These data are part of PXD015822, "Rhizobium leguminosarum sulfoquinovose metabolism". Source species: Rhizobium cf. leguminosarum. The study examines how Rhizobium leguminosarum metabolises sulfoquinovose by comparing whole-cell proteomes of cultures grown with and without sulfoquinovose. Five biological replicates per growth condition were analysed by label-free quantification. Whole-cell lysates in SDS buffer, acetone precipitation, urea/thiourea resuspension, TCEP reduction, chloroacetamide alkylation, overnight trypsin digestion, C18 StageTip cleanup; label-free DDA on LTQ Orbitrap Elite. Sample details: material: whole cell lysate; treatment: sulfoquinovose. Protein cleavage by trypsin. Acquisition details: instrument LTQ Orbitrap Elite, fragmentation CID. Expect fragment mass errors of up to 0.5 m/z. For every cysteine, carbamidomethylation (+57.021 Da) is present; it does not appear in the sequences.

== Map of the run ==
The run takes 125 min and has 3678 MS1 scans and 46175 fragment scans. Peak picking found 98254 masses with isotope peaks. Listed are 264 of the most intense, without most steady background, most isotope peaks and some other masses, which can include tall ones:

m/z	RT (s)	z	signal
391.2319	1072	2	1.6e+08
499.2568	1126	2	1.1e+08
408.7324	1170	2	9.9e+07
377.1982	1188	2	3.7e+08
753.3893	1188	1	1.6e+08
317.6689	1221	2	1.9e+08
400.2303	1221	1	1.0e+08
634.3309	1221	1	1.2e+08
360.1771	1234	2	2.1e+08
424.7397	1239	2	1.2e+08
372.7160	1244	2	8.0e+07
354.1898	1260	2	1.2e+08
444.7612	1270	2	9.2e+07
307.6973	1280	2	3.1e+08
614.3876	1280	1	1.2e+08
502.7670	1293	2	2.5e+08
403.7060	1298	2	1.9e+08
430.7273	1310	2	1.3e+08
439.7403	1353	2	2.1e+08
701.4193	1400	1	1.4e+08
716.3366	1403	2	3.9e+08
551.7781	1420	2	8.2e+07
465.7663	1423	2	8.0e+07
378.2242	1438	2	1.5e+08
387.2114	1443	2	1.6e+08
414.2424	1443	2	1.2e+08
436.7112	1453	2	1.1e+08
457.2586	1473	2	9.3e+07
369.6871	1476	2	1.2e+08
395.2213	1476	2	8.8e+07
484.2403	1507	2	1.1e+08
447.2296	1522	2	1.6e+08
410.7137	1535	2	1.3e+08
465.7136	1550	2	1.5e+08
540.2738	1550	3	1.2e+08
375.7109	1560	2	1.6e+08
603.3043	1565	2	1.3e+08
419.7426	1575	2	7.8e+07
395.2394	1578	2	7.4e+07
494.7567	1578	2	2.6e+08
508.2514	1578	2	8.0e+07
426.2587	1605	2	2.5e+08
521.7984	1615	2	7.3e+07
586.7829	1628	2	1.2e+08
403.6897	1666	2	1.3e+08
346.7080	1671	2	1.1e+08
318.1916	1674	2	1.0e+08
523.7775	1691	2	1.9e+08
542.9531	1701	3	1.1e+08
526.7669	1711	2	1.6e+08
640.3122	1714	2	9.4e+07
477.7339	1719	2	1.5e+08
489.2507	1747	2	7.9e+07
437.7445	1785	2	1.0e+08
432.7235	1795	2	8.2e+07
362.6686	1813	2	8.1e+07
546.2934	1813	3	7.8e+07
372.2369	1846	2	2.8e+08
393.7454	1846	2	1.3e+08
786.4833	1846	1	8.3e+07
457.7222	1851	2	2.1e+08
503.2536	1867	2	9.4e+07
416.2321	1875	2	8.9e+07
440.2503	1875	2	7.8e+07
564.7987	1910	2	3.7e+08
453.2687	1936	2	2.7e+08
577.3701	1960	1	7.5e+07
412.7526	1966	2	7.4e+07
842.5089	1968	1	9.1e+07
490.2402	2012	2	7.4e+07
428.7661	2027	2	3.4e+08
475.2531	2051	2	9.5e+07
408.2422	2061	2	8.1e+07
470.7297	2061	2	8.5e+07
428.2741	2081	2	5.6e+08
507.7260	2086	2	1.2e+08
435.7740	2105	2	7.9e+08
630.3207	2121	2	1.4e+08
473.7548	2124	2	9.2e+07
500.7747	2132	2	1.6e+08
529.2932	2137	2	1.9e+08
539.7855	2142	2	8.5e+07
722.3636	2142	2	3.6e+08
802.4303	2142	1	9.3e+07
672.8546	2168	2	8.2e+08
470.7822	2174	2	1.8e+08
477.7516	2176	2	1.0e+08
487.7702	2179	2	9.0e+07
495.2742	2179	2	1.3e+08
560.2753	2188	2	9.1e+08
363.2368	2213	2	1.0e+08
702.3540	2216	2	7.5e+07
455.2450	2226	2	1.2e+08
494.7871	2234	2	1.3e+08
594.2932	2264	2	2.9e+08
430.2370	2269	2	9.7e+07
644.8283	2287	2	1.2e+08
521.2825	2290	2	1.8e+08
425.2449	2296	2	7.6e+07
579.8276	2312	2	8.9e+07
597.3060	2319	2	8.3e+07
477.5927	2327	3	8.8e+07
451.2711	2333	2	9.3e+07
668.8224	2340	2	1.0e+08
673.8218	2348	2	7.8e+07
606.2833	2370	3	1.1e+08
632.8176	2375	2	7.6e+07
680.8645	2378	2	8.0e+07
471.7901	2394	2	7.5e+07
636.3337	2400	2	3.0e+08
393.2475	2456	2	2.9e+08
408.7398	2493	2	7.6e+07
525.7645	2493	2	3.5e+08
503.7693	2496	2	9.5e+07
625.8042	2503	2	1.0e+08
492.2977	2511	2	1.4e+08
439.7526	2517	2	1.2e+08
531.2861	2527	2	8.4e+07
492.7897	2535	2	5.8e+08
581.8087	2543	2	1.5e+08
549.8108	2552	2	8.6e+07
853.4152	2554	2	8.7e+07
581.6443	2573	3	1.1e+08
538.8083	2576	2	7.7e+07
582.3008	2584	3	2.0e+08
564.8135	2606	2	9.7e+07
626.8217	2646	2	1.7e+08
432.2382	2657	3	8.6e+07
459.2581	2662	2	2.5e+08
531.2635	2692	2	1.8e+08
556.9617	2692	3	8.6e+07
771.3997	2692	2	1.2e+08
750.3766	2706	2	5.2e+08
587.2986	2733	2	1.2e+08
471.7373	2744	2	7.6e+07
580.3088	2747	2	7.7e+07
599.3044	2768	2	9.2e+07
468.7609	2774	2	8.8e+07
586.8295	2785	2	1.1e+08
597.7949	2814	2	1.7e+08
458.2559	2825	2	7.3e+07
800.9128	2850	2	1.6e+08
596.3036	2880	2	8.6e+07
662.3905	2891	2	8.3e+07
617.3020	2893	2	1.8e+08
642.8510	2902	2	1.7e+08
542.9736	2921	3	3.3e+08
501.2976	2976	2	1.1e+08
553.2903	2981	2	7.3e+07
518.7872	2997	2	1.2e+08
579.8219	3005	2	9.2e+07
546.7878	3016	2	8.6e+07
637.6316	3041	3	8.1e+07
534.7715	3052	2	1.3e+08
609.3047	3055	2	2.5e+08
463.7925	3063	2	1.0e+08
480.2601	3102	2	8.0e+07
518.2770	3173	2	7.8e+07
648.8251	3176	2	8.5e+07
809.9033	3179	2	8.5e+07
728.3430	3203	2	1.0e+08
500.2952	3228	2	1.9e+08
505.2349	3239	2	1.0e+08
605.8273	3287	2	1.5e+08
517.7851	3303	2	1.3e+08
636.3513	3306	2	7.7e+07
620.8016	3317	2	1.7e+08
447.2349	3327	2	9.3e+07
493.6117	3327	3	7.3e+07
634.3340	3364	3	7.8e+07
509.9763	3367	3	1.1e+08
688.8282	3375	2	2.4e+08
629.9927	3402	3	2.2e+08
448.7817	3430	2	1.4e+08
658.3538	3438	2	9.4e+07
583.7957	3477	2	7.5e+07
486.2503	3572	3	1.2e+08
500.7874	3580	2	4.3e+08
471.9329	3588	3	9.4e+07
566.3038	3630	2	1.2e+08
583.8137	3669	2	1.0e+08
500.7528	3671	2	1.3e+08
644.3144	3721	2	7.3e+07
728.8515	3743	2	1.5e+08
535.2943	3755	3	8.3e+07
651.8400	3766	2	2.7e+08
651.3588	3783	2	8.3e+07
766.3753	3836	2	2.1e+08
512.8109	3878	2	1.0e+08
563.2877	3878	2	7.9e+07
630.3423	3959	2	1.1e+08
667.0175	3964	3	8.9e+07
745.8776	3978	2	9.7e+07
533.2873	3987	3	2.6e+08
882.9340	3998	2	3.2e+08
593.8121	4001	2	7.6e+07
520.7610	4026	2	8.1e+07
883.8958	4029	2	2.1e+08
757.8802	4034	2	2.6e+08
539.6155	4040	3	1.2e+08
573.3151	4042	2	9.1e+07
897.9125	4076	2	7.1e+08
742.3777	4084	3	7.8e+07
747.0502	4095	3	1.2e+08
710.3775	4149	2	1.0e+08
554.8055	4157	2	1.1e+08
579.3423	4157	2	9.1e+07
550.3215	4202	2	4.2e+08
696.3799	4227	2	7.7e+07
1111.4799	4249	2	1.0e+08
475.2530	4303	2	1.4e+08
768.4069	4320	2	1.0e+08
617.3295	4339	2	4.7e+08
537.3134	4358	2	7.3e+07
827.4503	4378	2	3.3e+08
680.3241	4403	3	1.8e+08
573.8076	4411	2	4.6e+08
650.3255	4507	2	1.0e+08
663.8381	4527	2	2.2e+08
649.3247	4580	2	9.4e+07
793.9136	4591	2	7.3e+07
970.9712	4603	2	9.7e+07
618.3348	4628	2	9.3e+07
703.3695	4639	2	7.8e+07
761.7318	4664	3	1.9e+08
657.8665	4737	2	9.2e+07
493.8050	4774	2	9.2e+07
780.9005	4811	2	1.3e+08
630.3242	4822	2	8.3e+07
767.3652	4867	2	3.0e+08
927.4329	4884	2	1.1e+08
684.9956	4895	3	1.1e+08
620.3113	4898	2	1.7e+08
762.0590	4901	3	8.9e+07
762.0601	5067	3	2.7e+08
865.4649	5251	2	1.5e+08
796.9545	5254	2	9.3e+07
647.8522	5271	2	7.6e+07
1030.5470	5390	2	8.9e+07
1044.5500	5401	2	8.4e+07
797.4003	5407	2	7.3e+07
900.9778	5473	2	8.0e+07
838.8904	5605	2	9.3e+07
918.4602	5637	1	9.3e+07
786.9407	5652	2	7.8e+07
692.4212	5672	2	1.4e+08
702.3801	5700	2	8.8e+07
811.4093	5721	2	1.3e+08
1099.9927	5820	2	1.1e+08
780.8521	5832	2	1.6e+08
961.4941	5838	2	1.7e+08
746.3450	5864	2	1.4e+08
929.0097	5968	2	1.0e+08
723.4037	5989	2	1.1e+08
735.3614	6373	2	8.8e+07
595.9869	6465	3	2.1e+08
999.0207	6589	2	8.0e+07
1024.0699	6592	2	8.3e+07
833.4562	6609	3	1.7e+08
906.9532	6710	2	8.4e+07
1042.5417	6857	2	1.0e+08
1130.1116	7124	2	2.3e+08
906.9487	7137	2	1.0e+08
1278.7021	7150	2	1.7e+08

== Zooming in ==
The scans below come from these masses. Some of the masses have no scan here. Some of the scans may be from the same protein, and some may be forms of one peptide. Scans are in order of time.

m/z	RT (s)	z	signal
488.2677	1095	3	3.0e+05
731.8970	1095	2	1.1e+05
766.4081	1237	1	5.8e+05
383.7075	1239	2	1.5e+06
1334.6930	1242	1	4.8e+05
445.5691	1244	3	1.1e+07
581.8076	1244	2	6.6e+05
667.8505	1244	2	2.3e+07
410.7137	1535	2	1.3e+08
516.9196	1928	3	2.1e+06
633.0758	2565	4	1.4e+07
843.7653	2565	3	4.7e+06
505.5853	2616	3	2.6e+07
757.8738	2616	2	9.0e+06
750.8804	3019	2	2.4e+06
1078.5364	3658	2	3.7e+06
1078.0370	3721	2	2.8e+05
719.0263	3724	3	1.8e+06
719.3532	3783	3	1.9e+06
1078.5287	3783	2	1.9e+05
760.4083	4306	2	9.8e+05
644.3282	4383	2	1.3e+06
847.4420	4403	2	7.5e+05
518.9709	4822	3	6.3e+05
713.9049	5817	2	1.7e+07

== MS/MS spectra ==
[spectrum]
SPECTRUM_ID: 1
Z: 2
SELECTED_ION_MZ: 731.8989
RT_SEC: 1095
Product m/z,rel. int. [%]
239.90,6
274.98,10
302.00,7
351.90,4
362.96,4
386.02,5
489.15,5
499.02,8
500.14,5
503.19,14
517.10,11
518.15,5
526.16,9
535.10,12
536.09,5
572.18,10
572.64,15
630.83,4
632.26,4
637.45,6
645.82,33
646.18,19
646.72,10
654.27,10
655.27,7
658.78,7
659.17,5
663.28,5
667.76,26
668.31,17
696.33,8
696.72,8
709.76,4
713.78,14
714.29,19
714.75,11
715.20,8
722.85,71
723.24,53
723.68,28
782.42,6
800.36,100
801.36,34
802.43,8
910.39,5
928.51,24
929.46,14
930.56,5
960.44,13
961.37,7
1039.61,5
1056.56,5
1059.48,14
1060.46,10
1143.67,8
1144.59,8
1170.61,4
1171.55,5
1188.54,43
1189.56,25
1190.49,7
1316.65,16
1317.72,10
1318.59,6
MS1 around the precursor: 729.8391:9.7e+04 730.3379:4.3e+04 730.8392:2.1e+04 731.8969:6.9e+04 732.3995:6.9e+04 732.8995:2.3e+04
Assigned peaks: 503.19 (y4) | 632.26 (y5) | 800.36 (y7) | 928.51 (y8) | 1056.56 (y9) | 1143.67 (y10) | 572.18 (y10^2) | 645.82 (y11^2) | 696.33 (y12^2) | 535.10 (b5) | 663.28 (b6) | 960.44 (b9) | 1059.48 (b10) | 1188.54 (b11) | 1316.65 (b12) | 658.78 (b12^2) | 782.42 (y7-18) | 910.39 (y8-18) | 1039.61 (y9-17) | 302.00 (b3-18) | 517.10 (b5-18) | 1170.61 (b11-18) | 1171.55 (b11-17) | 722.85 (prec-18^2) | 536.09 (b5 M+1) | 801.36 (y7 M+1) | 929.46 (y8 M+1) | 961.37 (b9 M+1) | 1060.46 (b10 M+1) | 1189.56 (b11 M+1) | 1317.72 (b12 M+1)
Best hit: ATFSQKPAEVEKK
Confidence: 99%

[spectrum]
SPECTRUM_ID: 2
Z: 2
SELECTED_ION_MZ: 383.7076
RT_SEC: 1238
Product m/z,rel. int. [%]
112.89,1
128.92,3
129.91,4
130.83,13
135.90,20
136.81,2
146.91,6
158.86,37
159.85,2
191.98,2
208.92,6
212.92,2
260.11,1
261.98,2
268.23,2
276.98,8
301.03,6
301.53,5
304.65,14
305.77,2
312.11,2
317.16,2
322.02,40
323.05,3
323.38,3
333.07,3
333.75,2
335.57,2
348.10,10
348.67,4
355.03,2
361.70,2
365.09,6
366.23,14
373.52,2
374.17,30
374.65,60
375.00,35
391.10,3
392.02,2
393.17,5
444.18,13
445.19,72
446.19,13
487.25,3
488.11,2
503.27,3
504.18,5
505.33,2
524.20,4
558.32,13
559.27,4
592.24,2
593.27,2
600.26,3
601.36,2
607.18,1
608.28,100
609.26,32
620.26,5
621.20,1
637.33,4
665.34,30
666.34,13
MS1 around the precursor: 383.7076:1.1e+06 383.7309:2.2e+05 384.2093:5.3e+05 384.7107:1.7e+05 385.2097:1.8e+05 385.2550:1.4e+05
Assigned peaks: 260.11 (y2) | 317.16 (y3) | 374.17 (y4) | 445.19 (y5) | 608.28 (y6) | 304.65 (y6^2) | 665.34 (y7) | 158.86 (b2) | 322.02 (b3) | 393.17 (b4) | 620.26 (b7) | 365.09 (a4) | 592.24 (a7) | 374.65 (prec-18^2) | 135.90 (Y immonium) | 446.19 (y5 M+1) | 609.26 (y6 M+1) | 621.20 (b7 M+1) | 666.34 (y7 M+1)
Best hit: TGYAGGIK
Confidence: 99%

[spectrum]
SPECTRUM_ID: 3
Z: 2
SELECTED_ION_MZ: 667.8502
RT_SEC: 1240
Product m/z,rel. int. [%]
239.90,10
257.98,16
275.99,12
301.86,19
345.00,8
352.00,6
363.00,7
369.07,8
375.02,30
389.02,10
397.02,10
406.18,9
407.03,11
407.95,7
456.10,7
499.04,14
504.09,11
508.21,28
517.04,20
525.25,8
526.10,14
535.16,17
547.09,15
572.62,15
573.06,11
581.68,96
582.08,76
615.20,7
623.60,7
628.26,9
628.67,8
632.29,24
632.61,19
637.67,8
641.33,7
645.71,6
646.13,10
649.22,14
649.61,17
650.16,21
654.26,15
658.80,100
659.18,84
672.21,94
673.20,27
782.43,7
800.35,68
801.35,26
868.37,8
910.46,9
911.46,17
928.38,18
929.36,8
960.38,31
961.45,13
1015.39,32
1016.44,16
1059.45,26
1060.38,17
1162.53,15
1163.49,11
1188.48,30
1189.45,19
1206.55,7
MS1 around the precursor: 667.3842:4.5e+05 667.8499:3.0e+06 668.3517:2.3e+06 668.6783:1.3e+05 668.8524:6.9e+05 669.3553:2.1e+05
Compared with scan 1, the neutral mass is about 128.10 Da lighter. Recurring here: that scan's b5, b9, b10 and b11. Shifted by that mass: that scan's y4 to 375.02 (y3 here), y5 to 504.09 (y4 here), y7 to 672.21 (y6 here), y8 to 800.35 (y7 here), y9 to 928.38 (y8 here).
Assigned peaks: 275.99 (y2) | 375.02 (y3) | 504.09 (y4) | 672.21 (y6) | 800.35 (y7) | 928.38 (y8) | 1015.39 (y9) | 508.21 (y9^2) | 1162.53 (y10) | 581.68 (y10^2) | 632.29 (y11^2) | 407.03 (b4) | 535.16 (b5) | 960.38 (b9) | 1059.45 (b10) | 1188.48 (b11) | 654.26 (y6-18) | 782.43 (y7-18) | 389.02 (b4-18) | 646.13 (b6-17) | 658.80 (prec-18^2) | 673.20 (y6 M+1) | 801.35 (y7 M+1) | 929.36 (y8 M+1) | 961.45 (b9 M+1) | 1016.44 (y9 M+1) | 1060.38 (b10 M+1) | 1163.49 (y10 M+1) | 1189.45 (b11 M+1)
Best hit: ATFSQKPAEVEK
Confidence: 99%

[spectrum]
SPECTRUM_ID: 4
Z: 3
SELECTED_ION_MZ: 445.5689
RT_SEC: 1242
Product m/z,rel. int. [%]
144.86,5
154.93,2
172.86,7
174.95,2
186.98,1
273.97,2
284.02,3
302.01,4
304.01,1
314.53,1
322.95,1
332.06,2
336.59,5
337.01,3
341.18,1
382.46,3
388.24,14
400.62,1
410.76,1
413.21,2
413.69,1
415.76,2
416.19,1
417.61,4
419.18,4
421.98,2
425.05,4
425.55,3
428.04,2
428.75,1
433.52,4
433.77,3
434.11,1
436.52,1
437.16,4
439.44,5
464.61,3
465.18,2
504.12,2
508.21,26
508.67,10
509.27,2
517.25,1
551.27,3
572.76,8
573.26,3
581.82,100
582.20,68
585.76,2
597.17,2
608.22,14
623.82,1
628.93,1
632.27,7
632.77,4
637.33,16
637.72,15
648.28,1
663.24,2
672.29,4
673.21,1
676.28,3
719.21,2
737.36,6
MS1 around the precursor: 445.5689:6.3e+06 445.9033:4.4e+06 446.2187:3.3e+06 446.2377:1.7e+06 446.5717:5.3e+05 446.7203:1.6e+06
Same neutral mass as scan 3, in a different charge state and at about the same time. The peaks in common include that scan's y6, y9^2, y10^2 and y11^2.
Assigned peaks: 672.29 (y6) | 336.59 (y6^2) | 508.21 (y9^2) | 581.82 (y10^2) | 388.24 (y10^3) | 632.27 (y11^2) | 572.76 (y10-18^2) | 673.21 (y6 M+1)
Best hit: ATFSQKPAEVEK
Confidence: 99%

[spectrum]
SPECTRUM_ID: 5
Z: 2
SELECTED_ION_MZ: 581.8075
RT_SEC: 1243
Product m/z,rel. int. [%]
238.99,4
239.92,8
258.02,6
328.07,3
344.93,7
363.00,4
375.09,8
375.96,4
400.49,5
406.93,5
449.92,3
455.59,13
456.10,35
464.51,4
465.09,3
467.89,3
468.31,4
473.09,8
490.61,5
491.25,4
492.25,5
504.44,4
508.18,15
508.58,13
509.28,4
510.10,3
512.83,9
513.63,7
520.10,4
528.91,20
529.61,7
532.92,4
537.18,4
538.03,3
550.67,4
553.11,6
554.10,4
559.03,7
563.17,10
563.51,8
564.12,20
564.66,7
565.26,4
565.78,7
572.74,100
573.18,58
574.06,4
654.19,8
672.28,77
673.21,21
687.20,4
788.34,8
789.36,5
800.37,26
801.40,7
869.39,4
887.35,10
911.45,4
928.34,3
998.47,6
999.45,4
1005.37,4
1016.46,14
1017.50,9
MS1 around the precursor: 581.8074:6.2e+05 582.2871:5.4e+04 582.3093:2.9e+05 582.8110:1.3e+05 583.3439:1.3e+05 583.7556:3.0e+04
Relative to scan 3, the neutral mass is about 172.09 Da lighter. The two peak together, so the shorter may have broken off the longer in the ion source. Shared peaks include scan 3's y3, y6, y7 and y9^2. Shifted by that mass: that scan's b5 to 363.00 (b3 here), b9 to 788.34 (b7 here), b10 to 887.35 (b8 here), b11 to 1016.46 (b9 here).
Assigned peaks: 375.09 (y3) | 672.28 (y6) | 800.37 (y7) | 508.18 (y9^2) | 363.00 (b3) | 491.25 (b4) | 788.34 (b7) | 887.35 (b8) | 1016.46 (b9) | 654.19 (y6-18) | 911.45 (y8-17) | 455.59 (y8-18^2) | 473.09 (b4-18) | 869.39 (b8-18) | 572.74 (prec-18^2) | 673.21 (y6 M+1) | 801.40 (y7 M+1) | 1017.50 (b9 M+1)
Best hit: FSQKPAEVEK
Confidence: 99%

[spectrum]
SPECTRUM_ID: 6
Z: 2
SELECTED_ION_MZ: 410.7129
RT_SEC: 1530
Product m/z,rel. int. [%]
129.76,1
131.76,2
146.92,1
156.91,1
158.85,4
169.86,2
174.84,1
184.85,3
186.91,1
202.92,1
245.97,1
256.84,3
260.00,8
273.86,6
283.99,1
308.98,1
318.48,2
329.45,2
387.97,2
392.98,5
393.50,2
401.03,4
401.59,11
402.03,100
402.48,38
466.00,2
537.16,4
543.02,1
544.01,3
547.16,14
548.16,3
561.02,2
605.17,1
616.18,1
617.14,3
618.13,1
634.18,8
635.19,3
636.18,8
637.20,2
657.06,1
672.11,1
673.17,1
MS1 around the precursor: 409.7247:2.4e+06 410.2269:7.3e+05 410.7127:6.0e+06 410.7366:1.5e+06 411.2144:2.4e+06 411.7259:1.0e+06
Assigned peaks: no ion series assigned
Best hit: no reliable match

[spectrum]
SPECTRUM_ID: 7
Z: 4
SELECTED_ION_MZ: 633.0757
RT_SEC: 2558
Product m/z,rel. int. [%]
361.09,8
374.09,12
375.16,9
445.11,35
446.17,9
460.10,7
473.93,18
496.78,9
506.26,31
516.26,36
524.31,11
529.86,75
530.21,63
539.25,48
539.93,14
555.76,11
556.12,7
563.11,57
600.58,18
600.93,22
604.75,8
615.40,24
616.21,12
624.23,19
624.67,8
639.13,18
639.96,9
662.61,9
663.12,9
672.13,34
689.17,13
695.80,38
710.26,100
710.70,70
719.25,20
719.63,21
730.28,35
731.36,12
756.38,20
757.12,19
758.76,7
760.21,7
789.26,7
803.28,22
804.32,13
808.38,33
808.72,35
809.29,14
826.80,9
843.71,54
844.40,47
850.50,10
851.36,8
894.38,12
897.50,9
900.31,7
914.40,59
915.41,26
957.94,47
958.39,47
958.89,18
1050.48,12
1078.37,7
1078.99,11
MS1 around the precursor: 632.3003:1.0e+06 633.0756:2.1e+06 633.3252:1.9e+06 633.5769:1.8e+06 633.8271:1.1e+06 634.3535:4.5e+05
Assigned peaks: 374.09 (y3) | 445.11 (y4) | 516.26 (y5) | 615.40 (y6) | 730.28 (y7) | 914.40 (y9) | 555.76 (y11^2) | 710.26 (b13^2) | 758.76 (b14^2) | 506.26 (b14^3) | 808.72 (b15^2) | 539.25 (b15^3) | 844.40 (b16^2) | 563.11 (b16^3) | 900.31 (b17^2) | 957.94 (b18^2) | 639.13 (b18^3) | 672.13 (b19^3) | 695.80 (b20^3) | 1078.99 (b21^2) | 897.50 (y9-17) | 460.10 (b5-18) | 719.63 (y14^2 or b21^3) | 446.17 (y4 M+1) | 616.21 (y6 M+1) | 731.36 (y7 M+1) | 915.41 (y9 M+1)
Best hit: VYAGSNHPHEAQQPVALDVAALNK
Confidence: 99%

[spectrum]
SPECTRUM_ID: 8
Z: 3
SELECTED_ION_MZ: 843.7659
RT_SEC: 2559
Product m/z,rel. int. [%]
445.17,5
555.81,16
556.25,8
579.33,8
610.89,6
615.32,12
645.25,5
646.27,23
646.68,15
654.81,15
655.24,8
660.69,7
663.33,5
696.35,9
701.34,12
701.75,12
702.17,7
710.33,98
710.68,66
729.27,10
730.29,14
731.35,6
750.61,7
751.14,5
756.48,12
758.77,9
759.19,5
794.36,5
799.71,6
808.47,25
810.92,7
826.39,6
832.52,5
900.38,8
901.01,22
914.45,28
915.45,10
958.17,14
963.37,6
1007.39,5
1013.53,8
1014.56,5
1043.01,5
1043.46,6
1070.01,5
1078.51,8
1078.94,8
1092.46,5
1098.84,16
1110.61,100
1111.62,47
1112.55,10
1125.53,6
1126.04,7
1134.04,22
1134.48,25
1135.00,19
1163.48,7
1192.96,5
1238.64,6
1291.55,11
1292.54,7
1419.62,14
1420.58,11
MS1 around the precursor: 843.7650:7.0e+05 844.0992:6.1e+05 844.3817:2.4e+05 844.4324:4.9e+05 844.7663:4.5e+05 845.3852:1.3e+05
The same neutral mass as scan 7, at another charge and at about the same time. Recurring here: scan 7's b17^2, b18^2, b21^2, y4, y6, y7, y9 and y11^2.
Assigned peaks: 445.17 (y4) | 615.32 (y6) | 730.29 (y7) | 914.45 (y9) | 1013.53 (y10) | 1110.61 (y11) | 555.81 (y11^2) | 1238.64 (y12) | 901.01 (y17^2) | 1098.84 (y21^2) | 1134.48 (y22^2) | 756.48 (y22^3) | 729.27 (b7) | 963.37 (b9) | 1092.46 (b10) | 1163.48 (b11) | 1291.55 (b12) | 646.27 (b12^2) | 1419.62 (b13) | 710.33 (b13^2) | 758.77 (b14^2) | 808.47 (b15^2) | 900.38 (b17^2) | 958.17 (b18^2) | 1007.39 (b19^2) | 1043.46 (b20^2) | 1078.51 (b21^2) | 610.89 (y12-18^2) | 701.34 (b13-18^2 or a7) | 731.35 (y7 M+1) | 915.45 (y9 M+1) | 1014.56 (y10 M+1) | 1111.62 (y11 M+1) | 1292.54 (b12 M+1) | 1420.58 (b13 M+1)
Best hit: VYAGSNHPHEAQQPVALDVAALNK
Confidence: 99%

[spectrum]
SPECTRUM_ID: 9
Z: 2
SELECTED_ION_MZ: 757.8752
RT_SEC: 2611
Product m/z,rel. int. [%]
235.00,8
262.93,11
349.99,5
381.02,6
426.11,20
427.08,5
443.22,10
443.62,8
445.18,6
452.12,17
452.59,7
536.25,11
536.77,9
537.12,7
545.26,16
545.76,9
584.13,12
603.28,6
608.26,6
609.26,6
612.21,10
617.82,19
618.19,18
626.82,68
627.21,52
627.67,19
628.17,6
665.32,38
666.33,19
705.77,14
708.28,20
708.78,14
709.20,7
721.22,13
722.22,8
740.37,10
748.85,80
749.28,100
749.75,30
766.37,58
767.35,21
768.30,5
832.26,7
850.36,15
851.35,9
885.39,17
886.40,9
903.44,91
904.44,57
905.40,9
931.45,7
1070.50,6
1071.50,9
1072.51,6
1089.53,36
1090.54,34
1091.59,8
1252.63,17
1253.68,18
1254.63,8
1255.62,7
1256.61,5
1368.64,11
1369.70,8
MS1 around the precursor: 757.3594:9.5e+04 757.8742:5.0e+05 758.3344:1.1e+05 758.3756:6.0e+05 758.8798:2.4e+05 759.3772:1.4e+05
Relative to scan 2, this peptide measures about 748.34 Da heavier. Recurring here: scan 2's y5, y6 and y7. Shifted by that mass: that scan's b3 to 1070.50 (b8 here), b7 to 1368.64 (b12 here).
Assigned peaks: 445.18 (y5) | 608.26 (y6) | 665.32 (y7) | 766.37 (y8) | 903.44 (y9) | 452.12 (y9^2) | 1089.53 (y10) | 545.26 (y10^2) | 1252.63 (y11) | 626.82 (y11^2) | 708.28 (y12^2) | 426.11 (b3) | 612.21 (b4) | 749.28 (b5) | 850.36 (b6) | 1070.50 (b8) | 1368.64 (b12) | 885.39 (y9-18) | 443.22 (y9-18^2) | 1071.50 (y10-18) | 617.82 (y11-18^2) | 832.26 (b6-18) | 235.00 (a2) | 721.22 (a5) | 748.85 (prec-18^2) | 427.08 (b3 M+1) | 666.33 (y7 M+1) | 767.35 (y8 M+1) | 851.35 (b6 M+1) | 904.44 (y9 M+1) | 1369.70 (b12 M+1)
Best hit: VYYWHTGYAGGIK
Confidence: 99%

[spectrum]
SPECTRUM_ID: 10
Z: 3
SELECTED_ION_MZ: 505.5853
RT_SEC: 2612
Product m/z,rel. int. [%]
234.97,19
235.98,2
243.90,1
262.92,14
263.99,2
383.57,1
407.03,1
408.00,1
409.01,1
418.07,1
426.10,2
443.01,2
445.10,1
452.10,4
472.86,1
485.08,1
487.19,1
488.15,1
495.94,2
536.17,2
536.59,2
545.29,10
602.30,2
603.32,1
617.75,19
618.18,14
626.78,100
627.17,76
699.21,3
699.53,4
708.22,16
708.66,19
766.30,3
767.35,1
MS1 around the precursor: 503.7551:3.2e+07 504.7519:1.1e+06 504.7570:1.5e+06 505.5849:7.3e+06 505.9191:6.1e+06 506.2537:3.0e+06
Same neutral mass as scan 9, in a different charge state and at about the same time. The peaks in common include scan 9's b3, y8, y9^2, y10^2, y11^2 and y12^2.
Assigned peaks: 766.30 (y8) | 452.10 (y9^2) | 545.29 (y10^2) | 626.78 (y11^2) | 708.66 (y12^2) | 262.92 (b2) | 426.10 (b3) | 617.75 (y11-18^2) | 699.21 (y12-18^2) | 234.97 (a2) | 767.35 (y8 M+1)
Best hit: VYYWHTGYAGGIK
Confidence: 99%

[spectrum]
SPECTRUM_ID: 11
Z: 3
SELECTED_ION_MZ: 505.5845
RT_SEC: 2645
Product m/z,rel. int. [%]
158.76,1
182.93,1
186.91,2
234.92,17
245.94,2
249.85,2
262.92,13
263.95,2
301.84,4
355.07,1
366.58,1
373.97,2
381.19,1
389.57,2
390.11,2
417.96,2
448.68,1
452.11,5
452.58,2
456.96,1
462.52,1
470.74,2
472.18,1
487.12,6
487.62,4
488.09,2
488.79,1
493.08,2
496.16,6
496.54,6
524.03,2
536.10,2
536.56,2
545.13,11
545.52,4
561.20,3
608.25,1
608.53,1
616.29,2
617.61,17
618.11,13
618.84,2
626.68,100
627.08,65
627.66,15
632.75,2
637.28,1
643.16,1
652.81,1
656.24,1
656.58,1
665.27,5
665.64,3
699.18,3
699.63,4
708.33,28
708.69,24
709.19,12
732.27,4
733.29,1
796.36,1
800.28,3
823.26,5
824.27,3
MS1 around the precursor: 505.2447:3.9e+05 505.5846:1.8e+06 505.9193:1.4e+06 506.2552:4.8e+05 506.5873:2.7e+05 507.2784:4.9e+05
The same precursor as scan 10. Shared peaks include that scan's b2, y9^2, y10^2, y11^2 and y12^2.
Assigned peaks: 665.27 (y7) | 452.11 (y9^2) | 545.13 (y10^2) | 626.68 (y11^2) | 708.33 (y12^2) | 262.92 (b2) | 617.61 (y11-18^2) | 234.92 (a2)
Best hit: VYYWHTGYAGGIK
Confidence: 99%

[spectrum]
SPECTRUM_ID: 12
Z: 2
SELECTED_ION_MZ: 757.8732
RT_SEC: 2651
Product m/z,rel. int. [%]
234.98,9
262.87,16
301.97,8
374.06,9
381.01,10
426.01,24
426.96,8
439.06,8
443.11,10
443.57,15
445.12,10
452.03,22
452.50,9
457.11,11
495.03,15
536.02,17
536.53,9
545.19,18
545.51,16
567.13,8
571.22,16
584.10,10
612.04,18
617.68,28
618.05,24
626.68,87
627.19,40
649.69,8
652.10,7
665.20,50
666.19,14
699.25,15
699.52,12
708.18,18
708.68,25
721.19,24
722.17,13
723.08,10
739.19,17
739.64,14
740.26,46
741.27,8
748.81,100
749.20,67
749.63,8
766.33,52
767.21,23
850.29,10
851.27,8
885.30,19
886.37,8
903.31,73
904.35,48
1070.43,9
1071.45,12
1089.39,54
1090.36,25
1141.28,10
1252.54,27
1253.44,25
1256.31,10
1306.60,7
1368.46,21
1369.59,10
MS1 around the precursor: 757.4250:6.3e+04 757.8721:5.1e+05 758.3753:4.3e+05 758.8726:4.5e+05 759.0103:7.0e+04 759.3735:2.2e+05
The same neutral mass as scan 11, at another charge and at about the same time. Shared peaks include scan 11's b2, y7, y9^2, y10^2, y11^2 and y12^2.
Assigned peaks: 374.06 (y4) | 445.12 (y5) | 665.20 (y7) | 766.33 (y8) | 903.31 (y9) | 452.03 (y9^2) | 1089.39 (y10) | 545.19 (y10^2) | 1252.54 (y11) | 626.68 (y11^2) | 708.18 (y12^2) | 262.87 (b2) | 426.01 (b3) | 612.04 (b4) | 850.29 (b6) | 1070.43 (b8) | 1141.28 (b9) | 571.22 (b9^2) | 1368.46 (b12) | 885.30 (y9-18) | 234.98 (a2) | 584.10 (a4) | 721.19 (a5) | 748.81 (prec-18^2) | 426.96 (b3 M+1) | 666.19 (y7 M+1) | 767.21 (y8 M+1) | 904.35 (y9 M+1) | 1090.36 (y10 M+1) | 1253.44 (y11 M+1) | 1369.59 (b12 M+1)
Best hit: VYYWHTGYAGGIK
Confidence: 99%

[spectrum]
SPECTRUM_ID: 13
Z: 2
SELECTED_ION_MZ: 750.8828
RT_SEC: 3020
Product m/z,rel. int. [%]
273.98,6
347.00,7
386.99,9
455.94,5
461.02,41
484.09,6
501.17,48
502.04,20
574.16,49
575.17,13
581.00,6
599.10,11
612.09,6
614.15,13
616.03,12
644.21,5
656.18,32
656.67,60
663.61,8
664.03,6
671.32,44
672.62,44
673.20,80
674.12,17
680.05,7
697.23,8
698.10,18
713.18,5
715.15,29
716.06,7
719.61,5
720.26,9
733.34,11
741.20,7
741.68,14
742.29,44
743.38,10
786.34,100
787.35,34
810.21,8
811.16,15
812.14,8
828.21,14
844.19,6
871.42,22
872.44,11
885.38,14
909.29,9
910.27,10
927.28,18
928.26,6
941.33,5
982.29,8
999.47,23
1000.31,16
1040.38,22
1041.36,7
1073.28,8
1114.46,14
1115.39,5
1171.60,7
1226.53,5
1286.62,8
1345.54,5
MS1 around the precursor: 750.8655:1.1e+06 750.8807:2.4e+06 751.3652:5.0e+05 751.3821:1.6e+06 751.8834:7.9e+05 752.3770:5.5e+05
Assigned peaks: 347.00 (y3) | 461.02 (y4) | 574.16 (y5) | 673.20 (y6) | 786.34 (y7) | 885.38 (y8) | 999.47 (y9) | 1114.46 (y10) | 1171.60 (y11) | 1286.62 (y12) | 386.99 (b4) | 502.04 (b5) | 616.03 (b6) | 715.15 (b7) | 828.21 (b8) | 927.28 (b9) | 1040.38 (b10) | 656.18 (y6-17) | 484.09 (b5-18) | 599.10 (b6-17) | 697.23 (b7-18) | 698.10 (b7-17) | 810.21 (b8-18) | 811.16 (b8-17) | 909.29 (b9-18) | 910.27 (b9-17) | 741.68 (prec-18^2) | 575.17 (y5 M+1) | 674.12 (y6 M+1) | 716.06 (b7 M+1) | 787.35 (y7 M+1) | 812.14 (b8-17 M+1) | 928.26 (b9 M+1) | 1000.31 (y9 M+1) | 1041.36 (b10 M+1) | 1115.39 (y10 M+1)
Best hit: VDDGDNVIVINAEK
Confidence: 99%

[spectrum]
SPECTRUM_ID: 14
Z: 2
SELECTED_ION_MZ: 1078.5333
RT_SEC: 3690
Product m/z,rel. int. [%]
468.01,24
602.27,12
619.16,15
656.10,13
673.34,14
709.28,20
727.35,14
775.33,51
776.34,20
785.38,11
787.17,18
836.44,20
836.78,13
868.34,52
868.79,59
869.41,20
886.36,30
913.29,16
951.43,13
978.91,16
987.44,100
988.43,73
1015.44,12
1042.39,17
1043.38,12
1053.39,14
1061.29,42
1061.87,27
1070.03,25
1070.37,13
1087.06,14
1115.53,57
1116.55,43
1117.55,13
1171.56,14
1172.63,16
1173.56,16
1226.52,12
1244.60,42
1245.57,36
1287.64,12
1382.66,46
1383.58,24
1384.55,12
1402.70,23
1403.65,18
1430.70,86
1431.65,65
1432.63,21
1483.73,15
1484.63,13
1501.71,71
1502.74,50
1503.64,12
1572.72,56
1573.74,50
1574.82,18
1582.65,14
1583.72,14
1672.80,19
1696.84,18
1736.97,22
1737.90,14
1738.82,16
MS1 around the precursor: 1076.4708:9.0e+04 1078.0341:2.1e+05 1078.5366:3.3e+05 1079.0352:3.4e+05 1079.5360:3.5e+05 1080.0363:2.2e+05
Relative to scan 13, the neutral mass is about 655.30 Da heavier. The peaks in common include that scan's y6. Shifted by that mass: scan 13's b8 to 1483.73 (b14 here), b9 to 1582.65 (b15 here).
Assigned peaks: 673.34 (y6) | 1115.53 (y10) | 1172.63 (y11) | 1287.64 (y12) | 1402.70 (y13) | 1501.71 (y14) | 868.79 (y16^2) | 1483.73 (b14) | 1582.65 (b15) | 1116.55 (y10 M+1) | 1403.65 (y13 M+1) | 1484.63 (b14 M+1) | 1502.74 (y14 M+1) | 1583.72 (b15 M+1)
Best hit: ATFTPHVDDGDN(deam)VIVINAEK
Confidence: 50%
Other candidates: ATFTPHVDDGDNVIVIN(deam)AEK, probability 5%
Localization is not certain.

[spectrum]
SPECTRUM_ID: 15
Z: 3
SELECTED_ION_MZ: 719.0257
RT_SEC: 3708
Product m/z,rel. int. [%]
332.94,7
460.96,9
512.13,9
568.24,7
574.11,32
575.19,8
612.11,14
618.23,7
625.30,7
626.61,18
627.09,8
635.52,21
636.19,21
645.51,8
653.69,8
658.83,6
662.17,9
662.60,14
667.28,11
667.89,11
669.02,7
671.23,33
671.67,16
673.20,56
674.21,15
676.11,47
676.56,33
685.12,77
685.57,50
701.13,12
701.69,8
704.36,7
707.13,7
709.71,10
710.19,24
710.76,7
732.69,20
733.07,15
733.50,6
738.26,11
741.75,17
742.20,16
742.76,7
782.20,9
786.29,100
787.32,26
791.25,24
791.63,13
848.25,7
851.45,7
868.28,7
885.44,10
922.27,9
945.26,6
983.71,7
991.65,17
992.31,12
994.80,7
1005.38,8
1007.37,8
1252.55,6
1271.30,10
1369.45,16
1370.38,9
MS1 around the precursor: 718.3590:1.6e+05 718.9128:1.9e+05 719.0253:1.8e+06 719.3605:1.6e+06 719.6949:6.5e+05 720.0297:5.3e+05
Relative to scan 13, this peptide measures about 654.30 Da heavier. The peaks in common include that scan's y4, y5, y6, y7 and y8. Moved by the same mass: scan 13's b7 to 1369.45 (b13 here).
Assigned peaks: 460.96 (y4) | 574.11 (y5) | 673.20 (y6) | 786.29 (y7) | 885.44 (y8) | 701.13 (y13^2) | 991.65 (y18^2) | 636.19 (b12^2) | 1369.45 (b13) | 685.12 (b13^2) | 791.25 (b15^2) | 1005.38 (b19^2) | 512.13 (b10-18^2) | 626.61 (b12-18^2) | 676.11 (b13-18^2) | 732.69 (b14-18^2) | 782.20 (b15-18^2) | 741.75 (b14^2 or y14-18^2) | 575.19 (y5 M+1) | 674.21 (y6 M+1) | 787.32 (y7 M+1) | 1370.38 (b13 M+1)
Best hit: ATFTPHVDDGDNVIVINAEK
Confidence: 90%

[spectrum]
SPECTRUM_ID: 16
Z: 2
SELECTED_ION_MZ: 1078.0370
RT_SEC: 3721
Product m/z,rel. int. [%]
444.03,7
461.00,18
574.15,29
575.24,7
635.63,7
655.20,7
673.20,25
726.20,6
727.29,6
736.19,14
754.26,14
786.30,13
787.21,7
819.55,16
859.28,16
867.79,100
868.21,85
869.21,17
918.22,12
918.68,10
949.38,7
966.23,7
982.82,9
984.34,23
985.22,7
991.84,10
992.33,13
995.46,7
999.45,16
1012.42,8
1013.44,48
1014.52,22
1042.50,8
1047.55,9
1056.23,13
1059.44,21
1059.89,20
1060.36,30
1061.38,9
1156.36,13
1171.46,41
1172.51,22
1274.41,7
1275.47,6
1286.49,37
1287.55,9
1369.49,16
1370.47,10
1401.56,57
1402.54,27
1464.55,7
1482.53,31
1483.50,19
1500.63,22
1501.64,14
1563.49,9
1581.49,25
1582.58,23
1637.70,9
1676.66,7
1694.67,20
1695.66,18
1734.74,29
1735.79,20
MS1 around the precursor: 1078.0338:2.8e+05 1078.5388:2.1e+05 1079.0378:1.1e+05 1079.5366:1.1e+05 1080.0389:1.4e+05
Same neutral mass as scan 15, at another charge and at about the same time. Recurring here: that scan's b13, y4, y5, y6 and y7.
Assigned peaks: 461.00 (y4) | 574.15 (y5) | 673.20 (y6) | 786.30 (y7) | 999.45 (y9) | 1171.46 (y11) | 1286.49 (y12) | 1401.56 (y13) | 1500.63 (y14) | 1637.70 (y15) | 819.55 (y15^2) | 1734.74 (y16) | 867.79 (y16^2) | 918.22 (y17^2) | 992.33 (y18^2) | 1042.50 (y19^2) | 754.26 (b7) | 984.34 (b9) | 1156.36 (b11) | 635.63 (b12^2) | 1369.49 (b13) | 1482.53 (b14) | 1581.49 (b15) | 1694.67 (b16) | 444.03 (y4-17) | 982.82 (y18-18^2) | 736.19 (b7-18) | 966.23 (b9-18) | 1464.55 (b14-18) | 1563.49 (b15-18) | 1676.66 (b16-18) | 726.20 (a7) | 575.24 (y5 M+1) | 787.21 (y7 M+1) | 985.22 (b9 M+1) | 1172.51 (y11 M+1) | 1287.55 (y12 M+1) | 1370.47 (b13 M+1) | 1402.54 (y13 M+1) | 1483.50 (b14 M+1) | 1501.64 (y14 M+1) | 1582.58 (b15 M+1) | 1695.66 (b16 M+1) | 1735.79 (y16 M+1)
Best hit: ATFTPHVDDGDNVIVINAEK
Confidence: 99%

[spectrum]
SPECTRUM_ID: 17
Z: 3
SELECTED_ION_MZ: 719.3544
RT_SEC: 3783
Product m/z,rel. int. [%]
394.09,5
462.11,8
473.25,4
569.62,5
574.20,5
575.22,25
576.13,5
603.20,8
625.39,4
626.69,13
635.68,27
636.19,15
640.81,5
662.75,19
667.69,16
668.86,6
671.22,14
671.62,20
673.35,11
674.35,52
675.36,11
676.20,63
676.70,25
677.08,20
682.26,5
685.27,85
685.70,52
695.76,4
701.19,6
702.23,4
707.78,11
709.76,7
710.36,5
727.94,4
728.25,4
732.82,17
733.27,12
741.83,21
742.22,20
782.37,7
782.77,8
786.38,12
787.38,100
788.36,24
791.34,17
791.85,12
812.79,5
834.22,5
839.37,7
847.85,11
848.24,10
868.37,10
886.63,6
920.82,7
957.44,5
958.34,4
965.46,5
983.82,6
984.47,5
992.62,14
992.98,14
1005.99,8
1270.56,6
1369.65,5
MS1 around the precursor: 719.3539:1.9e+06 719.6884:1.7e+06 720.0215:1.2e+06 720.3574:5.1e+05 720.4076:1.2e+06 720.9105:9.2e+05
Relative to scan 15, this peptide measures about 0.99 Da heavier. Recurring here: that scan's b12^2, b13, b13^2 and b15^2.
Assigned peaks: 462.11 (y4) | 575.22 (y5) | 674.35 (y6) | 787.38 (y7) | 886.63 (y8) | 992.98 (y18^2) | 984.47 (b9) | 636.19 (b12^2) | 1369.65 (b13) | 685.27 (b13^2) | 741.83 (b14^2) | 791.34 (b15^2) | 847.85 (b16^2) | 626.69 (b12-18^2) | 676.20 (b13-18^2) | 732.82 (b14-18^2) | 782.37 (b15-18^2) | 868.37 (y16^2 or y8-18) | 576.13 (y5 M+1) | 675.36 (y6 M+1) | 788.36 (y7 M+1)
Best hit: ATFTPHVDDGDNVIVIN(deam)AEK
Confidence: 85%

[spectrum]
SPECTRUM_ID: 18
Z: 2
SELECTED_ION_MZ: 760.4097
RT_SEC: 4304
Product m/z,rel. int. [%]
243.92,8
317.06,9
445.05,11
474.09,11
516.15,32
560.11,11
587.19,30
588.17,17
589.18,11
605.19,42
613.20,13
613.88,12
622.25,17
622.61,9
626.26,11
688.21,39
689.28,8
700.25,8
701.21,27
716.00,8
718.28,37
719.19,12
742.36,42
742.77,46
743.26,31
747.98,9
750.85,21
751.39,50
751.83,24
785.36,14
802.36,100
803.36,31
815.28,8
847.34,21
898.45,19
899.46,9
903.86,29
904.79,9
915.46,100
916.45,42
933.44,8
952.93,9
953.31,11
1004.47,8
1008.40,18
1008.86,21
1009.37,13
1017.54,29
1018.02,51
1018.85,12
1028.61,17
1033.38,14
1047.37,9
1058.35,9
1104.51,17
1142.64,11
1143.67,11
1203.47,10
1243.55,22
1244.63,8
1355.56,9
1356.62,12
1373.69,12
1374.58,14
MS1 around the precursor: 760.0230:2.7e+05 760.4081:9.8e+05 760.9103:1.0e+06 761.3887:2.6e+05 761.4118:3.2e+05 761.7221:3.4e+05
Assigned peaks: 317.06 (y3) | 445.05 (y4) | 516.15 (y5) | 688.21 (y7) | 802.36 (y8) | 915.46 (y9) | 1028.61 (y10) | 1142.64 (y11) | 1243.55 (y12) | 622.25 (y12^2) | 605.19 (b5) | 718.28 (b6) | 933.44 (b8) | 1004.47 (b9) | 1203.47 (b11) | 1373.69 (b13) | 474.09 (b4-18) | 700.25 (b6-18) | 701.21 (b6-17) | 815.28 (b7-17) | 1058.35 (b10-17) | 1356.62 (b13-17) | 587.19 (y6 or b5-18) | 1355.56 (b13-18 or y13-17) | 751.39 (prec-18^2) | 689.28 (y7 M+1) | 719.19 (b6 M+1) | 803.36 (y8 M+1) | 916.45 (y9 M+1) | 1244.63 (y12 M+1)
Best hit: FETNLLNTAAQGLK
Confidence: 99%

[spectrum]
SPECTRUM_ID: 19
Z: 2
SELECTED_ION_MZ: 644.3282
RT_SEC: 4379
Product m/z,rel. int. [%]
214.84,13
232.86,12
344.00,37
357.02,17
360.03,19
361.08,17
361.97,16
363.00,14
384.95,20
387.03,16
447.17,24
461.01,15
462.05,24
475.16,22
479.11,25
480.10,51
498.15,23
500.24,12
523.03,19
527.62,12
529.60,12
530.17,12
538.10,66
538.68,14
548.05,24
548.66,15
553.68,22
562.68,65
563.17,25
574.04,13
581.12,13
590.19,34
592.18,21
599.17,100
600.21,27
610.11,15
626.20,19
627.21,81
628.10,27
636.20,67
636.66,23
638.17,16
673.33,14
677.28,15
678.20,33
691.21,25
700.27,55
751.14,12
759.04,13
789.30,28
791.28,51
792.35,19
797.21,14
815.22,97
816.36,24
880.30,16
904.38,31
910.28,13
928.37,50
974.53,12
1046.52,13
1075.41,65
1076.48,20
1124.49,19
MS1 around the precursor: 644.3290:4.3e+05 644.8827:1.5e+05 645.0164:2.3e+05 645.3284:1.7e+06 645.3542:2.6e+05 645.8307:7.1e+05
Assigned peaks: no ion series assigned
Best hit: not identified

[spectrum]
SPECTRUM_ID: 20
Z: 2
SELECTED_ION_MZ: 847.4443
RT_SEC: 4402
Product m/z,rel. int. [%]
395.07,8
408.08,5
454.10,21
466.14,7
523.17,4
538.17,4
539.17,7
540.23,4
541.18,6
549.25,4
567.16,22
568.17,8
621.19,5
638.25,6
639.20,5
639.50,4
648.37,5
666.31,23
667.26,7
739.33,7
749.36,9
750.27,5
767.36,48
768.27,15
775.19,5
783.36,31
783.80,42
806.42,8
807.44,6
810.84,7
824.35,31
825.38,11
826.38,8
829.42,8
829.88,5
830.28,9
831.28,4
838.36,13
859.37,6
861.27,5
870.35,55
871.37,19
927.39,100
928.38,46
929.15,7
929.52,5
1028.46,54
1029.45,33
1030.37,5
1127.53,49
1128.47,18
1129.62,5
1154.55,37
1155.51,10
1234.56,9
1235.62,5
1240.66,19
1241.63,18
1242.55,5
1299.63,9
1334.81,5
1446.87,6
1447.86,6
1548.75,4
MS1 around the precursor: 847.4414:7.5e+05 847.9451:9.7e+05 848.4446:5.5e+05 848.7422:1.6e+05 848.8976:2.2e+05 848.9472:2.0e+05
Assigned peaks: 395.07 (y3) | 466.14 (y4) | 870.35 (y8) | 927.39 (y9) | 1028.46 (y10) | 1127.53 (y11) | 1240.66 (y12) | 783.80 (y15^2) | 454.10 (b5) | 567.16 (b6) | 666.31 (b7) | 767.36 (b8) | 824.35 (b9) | 1299.63 (b14) | 1548.75 (y15-17) | 549.25 (b6-18) | 648.37 (b7-18) | 749.36 (b8-18) | 806.42 (b9-18) | 539.17 (a6) | 638.25 (a7) | 739.33 (a8) | 838.36 (prec-18^2) | 568.17 (b6 M+1) | 667.26 (b7 M+1) | 750.27 (b8-18 M+1) | 768.27 (b8 M+1) | 825.38 (b9 M+1) | 871.37 (y8 M+1) | 928.38 (y9 M+1) | 1029.45 (y10 M+1) | 1128.47 (y11 M+1) | 1241.63 (y12 M+1)
Best hit: GAPDIIVTGPSGYAFTK
Confidence: 99%

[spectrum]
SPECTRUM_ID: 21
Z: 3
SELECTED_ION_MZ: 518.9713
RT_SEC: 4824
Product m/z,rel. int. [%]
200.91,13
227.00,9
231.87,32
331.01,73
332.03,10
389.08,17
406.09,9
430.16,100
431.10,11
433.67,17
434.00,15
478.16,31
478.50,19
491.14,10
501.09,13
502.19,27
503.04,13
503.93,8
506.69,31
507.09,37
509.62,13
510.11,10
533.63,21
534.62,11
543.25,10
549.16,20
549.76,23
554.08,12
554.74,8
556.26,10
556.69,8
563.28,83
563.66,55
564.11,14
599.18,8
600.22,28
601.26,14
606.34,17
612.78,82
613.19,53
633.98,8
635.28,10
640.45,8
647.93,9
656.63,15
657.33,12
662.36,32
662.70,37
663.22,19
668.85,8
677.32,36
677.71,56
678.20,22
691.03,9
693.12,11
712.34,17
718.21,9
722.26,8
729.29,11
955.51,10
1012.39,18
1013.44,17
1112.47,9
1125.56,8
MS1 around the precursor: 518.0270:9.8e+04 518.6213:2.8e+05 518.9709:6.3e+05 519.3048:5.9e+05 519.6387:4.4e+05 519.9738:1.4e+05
Assigned peaks: 231.87 (y2) | 331.01 (y3) | 430.16 (y4) | 543.25 (y5) | 600.22 (y6) | 729.29 (y7) | 955.51 (b8) | 478.16 (b8^2) | 1012.39 (b9) | 507.09 (b9^2) | 1125.56 (b10) | 563.28 (b10^2) | 612.78 (b11^2) | 662.70 (b12^2) | 691.03 (b13^2) | 431.10 (y4 M+1) | 601.26 (y6 M+1)
Best hit: KWVIIDAEGLVVGR
Confidence: 99%

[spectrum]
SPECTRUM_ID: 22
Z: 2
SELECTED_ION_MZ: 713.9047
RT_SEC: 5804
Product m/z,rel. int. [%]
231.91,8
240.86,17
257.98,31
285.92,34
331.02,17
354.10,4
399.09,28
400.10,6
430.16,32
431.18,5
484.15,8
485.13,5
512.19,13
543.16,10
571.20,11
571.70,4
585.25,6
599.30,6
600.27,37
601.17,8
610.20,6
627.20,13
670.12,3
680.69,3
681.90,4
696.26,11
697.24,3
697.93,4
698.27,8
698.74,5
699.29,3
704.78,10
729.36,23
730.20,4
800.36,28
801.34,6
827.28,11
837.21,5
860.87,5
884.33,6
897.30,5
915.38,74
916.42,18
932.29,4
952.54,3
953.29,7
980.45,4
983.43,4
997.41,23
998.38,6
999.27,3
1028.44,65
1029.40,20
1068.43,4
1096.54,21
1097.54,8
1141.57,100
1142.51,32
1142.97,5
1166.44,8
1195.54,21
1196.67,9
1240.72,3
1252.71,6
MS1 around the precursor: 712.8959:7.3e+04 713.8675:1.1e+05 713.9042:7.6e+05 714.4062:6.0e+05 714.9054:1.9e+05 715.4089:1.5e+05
Compared with scan 21, this peptide measures about 128.10 Da lighter. Recurring here: that scan's y2, y3, y4, y5, y6 and y7. Shifted by that mass: scan 21's b8 to 827.28 (b7 here), b9 to 884.33 (b8 here), b10 to 997.41 (b9 here).
Assigned peaks: 231.91 (y2) | 331.02 (y3) | 430.16 (y4) | 543.16 (y5) | 600.27 (y6) | 729.36 (y7) | 800.36 (y8) | 915.38 (y9) | 1028.44 (y10) | 1141.57 (y11) | 571.20 (y11^2) | 1240.72 (y12) | 285.92 (b2) | 399.09 (b3) | 512.19 (b4) | 627.20 (b5) | 698.27 (b6) | 827.28 (b7) | 884.33 (b8) | 997.41 (b9) | 1096.54 (b10) | 1195.54 (b11) | 1252.71 (b12) | 897.30 (y9-18) | 610.20 (b5-17) | 257.98 (a2) | 484.15 (a4) | 599.30 (a5) | 704.78 (prec-18^2) | 400.10 (b3 M+1) | 431.18 (y4 M+1) | 601.17 (y6 M+1) | 730.20 (y7 M+1) | 801.34 (y8 M+1) | 916.42 (y9 M+1) | 998.38 (b9 M+1) | 1029.40 (y10 M+1) | 1097.54 (b10 M+1) | 1142.51 (y11 M+1) | 1196.67 (b11 M+1)
Best hit: WVIIDAEGLVVGR
Confidence: 99%

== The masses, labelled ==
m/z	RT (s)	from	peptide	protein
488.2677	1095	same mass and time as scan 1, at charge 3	ATFSQKPAEVEKK	rplM
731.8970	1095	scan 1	ATFSQKPAEVEKK	rplM
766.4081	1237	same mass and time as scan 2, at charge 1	TGYAGGIK	rplM
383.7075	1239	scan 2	TGYAGGIK	rplM
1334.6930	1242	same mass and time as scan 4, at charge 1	ATFSQKPAEVEK	rplM
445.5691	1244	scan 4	ATFSQKPAEVEK	rplM
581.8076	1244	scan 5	FSQKPAEVEK	rplM
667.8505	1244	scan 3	ATFSQKPAEVEK	rplM
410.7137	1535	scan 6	no label	-
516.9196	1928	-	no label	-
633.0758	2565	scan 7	VYAGSNHPHEAQQPVALDVAALNK	rplM
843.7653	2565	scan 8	VYAGSNHPHEAQQPVALDVAALNK	rplM
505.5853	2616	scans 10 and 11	VYYWHTGYAGGIK	rplM
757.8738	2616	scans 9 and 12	VYYWHTGYAGGIK	rplM
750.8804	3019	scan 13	VDDGDNVIVINAEK	rplM
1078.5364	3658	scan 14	ATFTPHVDDGDN(deam)VIVINAEK (uncertain)	rplM, if the peptide is right
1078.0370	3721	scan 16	ATFTPHVDDGDNVIVINAEK	rplM
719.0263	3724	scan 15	ATFTPHVDDGDNVIVINAEK	rplM
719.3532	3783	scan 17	ATFTPHVDDGDNVIVIN(deam)AEK	rplM
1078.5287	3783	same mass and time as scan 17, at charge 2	ATFTPHVDDGDNVIVIN(deam)AEK	rplM
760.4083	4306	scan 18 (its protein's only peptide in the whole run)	FETNLLNTAAQGLK	TIM barrel protein (A0A7K3VFC0) (rests on one peptide)
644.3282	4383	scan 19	no label	-
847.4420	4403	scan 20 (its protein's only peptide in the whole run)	GAPDIIVTGPSGYAFTK	DsbC/DsbD-like thiol-disulfide interchange protein (A0A7Z0IY36) (rests on one peptide)
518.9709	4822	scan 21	KWVIIDAEGLVVGR	rplM
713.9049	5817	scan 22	WVIIDAEGLVVGR	rplM

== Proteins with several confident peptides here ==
- Scans 1, 2, 3, 4, 5, 7, 8, 9, 10, 11, 12, 13, 15, 16, 17, 21 and 22: 10 peptides of Large ribosomal subunit protein uL13 (rplM, A0A1S9H5Q7, Rhizobium laguerreae). These scans cover residues 2-27, 42-61, 73-85 and 125-148 of its 154 residues. Scan 14 may belong here too.